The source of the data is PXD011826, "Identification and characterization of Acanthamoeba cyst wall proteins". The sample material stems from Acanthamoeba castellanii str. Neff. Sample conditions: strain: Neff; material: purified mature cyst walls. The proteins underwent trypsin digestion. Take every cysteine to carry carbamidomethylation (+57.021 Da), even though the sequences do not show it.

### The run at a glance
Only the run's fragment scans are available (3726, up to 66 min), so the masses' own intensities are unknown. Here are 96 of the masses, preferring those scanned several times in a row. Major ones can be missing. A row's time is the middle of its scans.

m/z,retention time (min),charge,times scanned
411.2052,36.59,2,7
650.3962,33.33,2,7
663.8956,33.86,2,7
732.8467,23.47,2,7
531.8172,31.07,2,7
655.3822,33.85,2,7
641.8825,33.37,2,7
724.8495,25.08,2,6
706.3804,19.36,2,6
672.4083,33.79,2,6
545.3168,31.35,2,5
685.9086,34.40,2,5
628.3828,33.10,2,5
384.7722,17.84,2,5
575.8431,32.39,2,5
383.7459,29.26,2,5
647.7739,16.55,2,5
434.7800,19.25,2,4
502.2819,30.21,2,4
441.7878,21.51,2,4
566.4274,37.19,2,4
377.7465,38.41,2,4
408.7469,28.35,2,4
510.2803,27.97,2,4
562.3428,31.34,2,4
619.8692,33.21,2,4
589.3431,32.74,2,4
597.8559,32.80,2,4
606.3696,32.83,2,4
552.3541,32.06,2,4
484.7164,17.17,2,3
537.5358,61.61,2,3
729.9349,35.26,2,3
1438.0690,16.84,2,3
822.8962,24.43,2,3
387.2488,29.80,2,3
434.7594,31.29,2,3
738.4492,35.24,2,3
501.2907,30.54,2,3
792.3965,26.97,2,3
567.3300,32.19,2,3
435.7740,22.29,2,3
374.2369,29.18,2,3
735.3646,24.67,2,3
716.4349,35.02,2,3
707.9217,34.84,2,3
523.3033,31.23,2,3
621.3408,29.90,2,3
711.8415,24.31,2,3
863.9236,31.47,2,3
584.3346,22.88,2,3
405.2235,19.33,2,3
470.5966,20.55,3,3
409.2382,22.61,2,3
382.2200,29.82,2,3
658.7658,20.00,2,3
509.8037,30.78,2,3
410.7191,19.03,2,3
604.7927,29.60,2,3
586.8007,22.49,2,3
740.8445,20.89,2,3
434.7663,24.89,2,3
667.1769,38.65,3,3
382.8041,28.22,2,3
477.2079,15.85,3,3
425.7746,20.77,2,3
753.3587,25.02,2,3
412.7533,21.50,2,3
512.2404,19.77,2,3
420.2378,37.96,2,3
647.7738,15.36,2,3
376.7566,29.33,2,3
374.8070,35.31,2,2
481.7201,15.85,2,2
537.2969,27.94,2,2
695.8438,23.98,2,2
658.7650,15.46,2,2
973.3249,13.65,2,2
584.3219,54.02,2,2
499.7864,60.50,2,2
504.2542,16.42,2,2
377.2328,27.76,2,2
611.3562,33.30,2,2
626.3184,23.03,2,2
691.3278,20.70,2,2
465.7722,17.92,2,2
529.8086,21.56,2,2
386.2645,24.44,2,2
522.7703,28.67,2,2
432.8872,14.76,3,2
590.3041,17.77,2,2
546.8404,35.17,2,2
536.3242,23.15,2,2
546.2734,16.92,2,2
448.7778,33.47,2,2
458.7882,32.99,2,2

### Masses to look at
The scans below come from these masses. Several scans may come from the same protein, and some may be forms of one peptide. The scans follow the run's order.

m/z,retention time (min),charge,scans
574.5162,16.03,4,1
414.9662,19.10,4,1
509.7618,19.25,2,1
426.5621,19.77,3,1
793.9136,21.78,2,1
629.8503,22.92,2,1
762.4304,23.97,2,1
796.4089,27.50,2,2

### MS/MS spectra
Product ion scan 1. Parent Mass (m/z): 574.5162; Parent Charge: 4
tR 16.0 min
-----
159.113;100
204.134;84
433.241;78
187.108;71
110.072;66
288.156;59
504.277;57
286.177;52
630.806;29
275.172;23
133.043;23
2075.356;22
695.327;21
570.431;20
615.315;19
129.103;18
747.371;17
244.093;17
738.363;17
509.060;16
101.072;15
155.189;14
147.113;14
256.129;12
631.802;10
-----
Sequences that fit:
1. SVVVHADVDHGSGAGCDQAGTAGK (90%)
From: Superoxide dismutase [cu-zn], putative (ACA1_019360, L8HHC8)
Peak annotations: 159.113 -> a2; 204.134 -> y2; 433.241 -> y5; 187.108 -> b2; 110.072 -> imm H; 504.277 -> y6; 286.177 -> b3; 630.806 -> b13 2+; 275.172 -> y3; 133.043 -> imm C(cam); 615.315 -> y7-NH3; 129.103 -> y1-H2O; 747.371 -> y8; 244.093 -> int. DQ; 101.072 -> imm Q; 147.113 -> y1

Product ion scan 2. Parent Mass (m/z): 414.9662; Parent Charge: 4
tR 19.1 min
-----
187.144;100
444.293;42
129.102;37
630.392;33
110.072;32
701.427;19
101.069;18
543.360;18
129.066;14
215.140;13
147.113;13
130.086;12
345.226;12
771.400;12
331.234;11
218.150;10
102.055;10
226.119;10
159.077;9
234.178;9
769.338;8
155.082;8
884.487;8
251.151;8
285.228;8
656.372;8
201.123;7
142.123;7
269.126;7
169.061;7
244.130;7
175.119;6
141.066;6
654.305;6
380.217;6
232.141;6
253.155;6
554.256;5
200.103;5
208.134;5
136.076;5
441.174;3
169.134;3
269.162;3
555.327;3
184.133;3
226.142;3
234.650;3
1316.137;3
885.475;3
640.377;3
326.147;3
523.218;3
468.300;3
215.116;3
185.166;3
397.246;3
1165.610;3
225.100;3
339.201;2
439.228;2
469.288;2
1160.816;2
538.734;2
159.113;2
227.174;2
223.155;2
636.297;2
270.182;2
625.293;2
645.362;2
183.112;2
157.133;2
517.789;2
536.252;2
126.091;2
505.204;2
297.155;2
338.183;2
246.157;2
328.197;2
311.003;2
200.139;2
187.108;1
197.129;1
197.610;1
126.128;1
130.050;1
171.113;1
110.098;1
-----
Sequences that fit:
1. TIEGEDKLDTSHLAK (99%)
From: protein-synthesizing GTPase (ACA1_385380, L8H955)
Peak annotations: 187.144 -> a2; 129.102 -> y1-H2O; 110.072 -> imm H; 215.140 -> b2; 147.113 -> y1; 130.086 -> y1-NH3; 771.400 -> y7; 331.234 -> y3; 218.150 -> y2; 102.055 -> imm E; 884.487 -> y8; 656.372 -> y6; 201.123 -> y2-NH3; 441.174 -> int. DTSH; 269.162 -> y5-H2O 2+; 555.327 -> y5; 234.650 -> y4 2+; 326.147 -> int. TSH; 468.300 -> y4; 439.228 -> int. TSHL; 338.183 -> int. SHL; 200.139 -> y2-H2O; 197.129 -> b2-H2O

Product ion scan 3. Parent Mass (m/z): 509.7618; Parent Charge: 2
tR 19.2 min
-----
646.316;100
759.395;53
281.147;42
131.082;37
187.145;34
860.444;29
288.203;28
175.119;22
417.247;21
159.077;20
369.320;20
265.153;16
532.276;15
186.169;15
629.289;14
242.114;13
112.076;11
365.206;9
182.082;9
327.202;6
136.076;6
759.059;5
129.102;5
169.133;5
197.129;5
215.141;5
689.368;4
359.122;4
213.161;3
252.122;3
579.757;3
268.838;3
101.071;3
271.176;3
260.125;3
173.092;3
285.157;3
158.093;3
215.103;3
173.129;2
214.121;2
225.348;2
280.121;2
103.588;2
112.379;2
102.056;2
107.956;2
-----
Sequences that fit:
1. SATLNDEIR (99%)
From: RNA helicase (ACA1_349660, L8GJC9)
Peak annotations: 646.316 -> y5; 759.395 -> y6; 131.082 -> a2; 187.145 -> int. TL-CO; 860.444 -> y7; 288.203 -> y2; 175.119 -> y1; 417.247 -> y3; 159.077 -> b2; 532.276 -> y4; 629.289 -> y5-NH3; 242.114 -> b3-H2O; 197.129 -> int. TL-H2O; 215.141 -> int. TL; 359.122 -> int. NDE; 271.176 -> y2-NH3; 260.125 -> b3; 173.092 -> int. AT; 158.093 -> y1-NH3; 102.056 -> imm E

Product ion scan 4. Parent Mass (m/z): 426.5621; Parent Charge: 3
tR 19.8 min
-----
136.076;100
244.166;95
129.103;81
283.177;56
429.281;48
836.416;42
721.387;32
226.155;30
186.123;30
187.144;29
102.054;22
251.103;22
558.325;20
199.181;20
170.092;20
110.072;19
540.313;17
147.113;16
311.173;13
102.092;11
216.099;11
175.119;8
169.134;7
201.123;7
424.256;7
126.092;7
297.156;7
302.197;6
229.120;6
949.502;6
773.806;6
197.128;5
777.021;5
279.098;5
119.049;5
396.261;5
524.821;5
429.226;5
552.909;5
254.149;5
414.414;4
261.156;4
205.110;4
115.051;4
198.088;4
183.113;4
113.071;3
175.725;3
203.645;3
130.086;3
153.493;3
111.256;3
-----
Sequences that fit:
1. GGTLIDYEGKPK (99%)
From: UTP--glucose-1-phosphate uridylyltransferase (ACA1_036900, L8H358)
Peak annotations: 136.076 -> imm Y; 244.166 -> y2; 129.103 -> y1-H2O; 283.177 -> int. GKP; 429.281 -> y4; 836.416 -> y7; 721.387 -> y6; 226.155 -> y2-H2O; 186.123 -> int. GK; 102.054 -> imm E; 251.103 -> int. DY-CO; 558.325 -> y5; 540.313 -> y5-H2O; 147.113 -> y1; 311.173 -> b4-H2O; 216.099 -> b3; 201.123 -> int. ID-CO; 424.256 -> b5-H2O; 229.120 -> int. ID; 949.502 -> y8; 279.098 -> int. DY; 115.051 -> b2; 198.088 -> b3-H2O; 130.086 -> y1-NH3

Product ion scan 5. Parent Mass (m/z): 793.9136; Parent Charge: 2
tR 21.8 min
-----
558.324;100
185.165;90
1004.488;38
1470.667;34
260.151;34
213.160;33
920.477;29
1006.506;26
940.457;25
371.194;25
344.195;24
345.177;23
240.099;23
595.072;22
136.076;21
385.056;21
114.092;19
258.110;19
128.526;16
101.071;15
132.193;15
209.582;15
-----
Sequences that fit:
1. VLEQLCGQTPVQSK (60%)
2. something else (40%)
From: Ribosomal L5P family Cterminus, putative (ACA1_061660, L8GZ94), if the peptide is right
Peak annotations: 558.324 -> y5; 185.165 -> a2; 1004.488 -> y9; 213.160 -> b2; 371.194 -> int. LEQ; 344.195 -> y3-H2O; 345.177 -> y3-NH3; 240.099 -> int. EQ-H2O; 258.110 -> int. EQ; 101.071 -> imm Q

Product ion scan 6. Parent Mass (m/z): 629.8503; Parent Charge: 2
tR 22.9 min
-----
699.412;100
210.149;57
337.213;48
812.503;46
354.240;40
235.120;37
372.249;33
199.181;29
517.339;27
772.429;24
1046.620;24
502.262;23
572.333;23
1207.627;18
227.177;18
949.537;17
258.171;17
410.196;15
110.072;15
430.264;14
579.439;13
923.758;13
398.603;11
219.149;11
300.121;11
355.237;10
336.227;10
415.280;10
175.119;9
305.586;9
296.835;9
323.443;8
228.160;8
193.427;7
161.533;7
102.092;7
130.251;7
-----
Sequences that fit:
1. DPPHIVIGTPGR (98%)
From: RNA helicase (ACA1_349660, L8GJC9)
Peak annotations: 699.412 -> y7; 812.503 -> y8; 772.429 -> b7; 1046.620 -> y10; 572.333 -> y11 2+; 110.072 -> imm H; 175.119 -> y1

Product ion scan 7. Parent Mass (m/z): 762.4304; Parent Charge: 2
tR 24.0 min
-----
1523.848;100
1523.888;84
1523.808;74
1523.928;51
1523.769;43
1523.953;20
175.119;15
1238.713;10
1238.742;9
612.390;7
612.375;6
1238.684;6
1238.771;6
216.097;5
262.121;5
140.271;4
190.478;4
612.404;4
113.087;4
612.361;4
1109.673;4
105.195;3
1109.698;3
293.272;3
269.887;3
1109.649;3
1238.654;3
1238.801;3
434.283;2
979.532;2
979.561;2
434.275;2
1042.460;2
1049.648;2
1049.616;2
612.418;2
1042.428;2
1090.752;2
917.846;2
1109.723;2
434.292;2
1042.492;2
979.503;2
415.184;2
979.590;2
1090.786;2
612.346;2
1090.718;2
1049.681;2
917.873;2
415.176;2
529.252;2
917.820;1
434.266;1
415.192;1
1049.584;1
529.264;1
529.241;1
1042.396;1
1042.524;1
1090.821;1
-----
Sequences that fit:
1. IGDEIEVRPGIVAR (90%)
From: protein-synthesizing GTPase (ACA1_385380, L8H955)
Peak annotations: 1523.848 -> precursor; 175.119 -> y1; 1238.713 -> y11; 612.390 -> y6; 1109.673 -> y10; 434.283 -> y8 2+; 979.561 -> y9-NH3; 415.184 -> b4

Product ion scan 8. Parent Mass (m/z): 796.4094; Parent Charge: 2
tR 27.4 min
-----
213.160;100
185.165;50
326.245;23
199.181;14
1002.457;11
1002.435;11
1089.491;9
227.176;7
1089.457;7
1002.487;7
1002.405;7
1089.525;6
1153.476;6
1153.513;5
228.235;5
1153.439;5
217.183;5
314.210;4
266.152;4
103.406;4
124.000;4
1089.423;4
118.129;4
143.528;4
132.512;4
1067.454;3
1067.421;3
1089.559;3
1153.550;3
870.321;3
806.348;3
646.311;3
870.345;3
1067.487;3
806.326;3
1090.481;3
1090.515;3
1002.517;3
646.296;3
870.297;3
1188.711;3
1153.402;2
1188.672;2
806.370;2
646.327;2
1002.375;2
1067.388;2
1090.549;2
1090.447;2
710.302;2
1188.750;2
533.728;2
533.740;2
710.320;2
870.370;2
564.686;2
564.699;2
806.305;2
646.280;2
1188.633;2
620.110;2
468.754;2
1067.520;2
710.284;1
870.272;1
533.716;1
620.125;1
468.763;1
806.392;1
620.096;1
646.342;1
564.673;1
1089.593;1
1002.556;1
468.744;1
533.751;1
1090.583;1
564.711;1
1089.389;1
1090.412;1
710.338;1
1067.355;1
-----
Sequences that fit:
1. IVLISPVCTM(ox)EGEK (85%)
2. something else (15%)
From: protein-synthesizing GTPase (ACA1_385380, L8H955)
Peak annotations: 213.160 -> b2; 185.165 -> a2; 326.245 -> b3; 199.181 -> int. LI-CO; 1002.457 -> y9-CH4SO; 1089.491 -> y10-CH4SO; 227.176 -> int. LI; 1153.476 -> y10; 314.210 -> int. LIS; 870.345 -> y7; 710.302 -> y6; 533.728 -> y9 2+

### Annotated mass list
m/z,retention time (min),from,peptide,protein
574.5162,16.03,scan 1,SVVVHADVDHGSGAGCDQAGTAGK,"Superoxide dismutase [cu-zn], putative (L8HHC8)"
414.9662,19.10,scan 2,TIEGEDKLDTSHLAK,protein-synthesizing GTPase (L8H955)
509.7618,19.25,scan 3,SATLNDEIR,RNA helicase (L8GJC9)
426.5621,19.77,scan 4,GGTLIDYEGKPK,UTP--glucose-1-phosphate uridylyltransferase (L8H358)
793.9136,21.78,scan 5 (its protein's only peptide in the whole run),VLEQLCGQTPVQSK (uncertain),"Ribosomal L5P family Cterminus, putative (L8GZ94), if the peptide is right (rests on one peptide)"
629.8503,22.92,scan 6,DPPHIVIGTPGR,RNA helicase (L8GJC9)
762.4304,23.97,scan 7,IGDEIEVRPGIVAR,protein-synthesizing GTPase (L8H955)
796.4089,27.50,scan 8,IVLISPVCTM(ox)EGEK,protein-synthesizing GTPase (L8H955)

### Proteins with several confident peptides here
- Scans 2, 7 and 8: 3 peptides of protein-synthesizing GTPase (ACA1_385380, L8H955). These scans cover residues 14-28, 301-314 and 438-451 of its 488 residues.
- Scans 3 and 6: 2 peptides of RNA helicase (ACA1_349660, L8GJC9). These scans cover residues 166-177 and 230-238 of its 464 residues.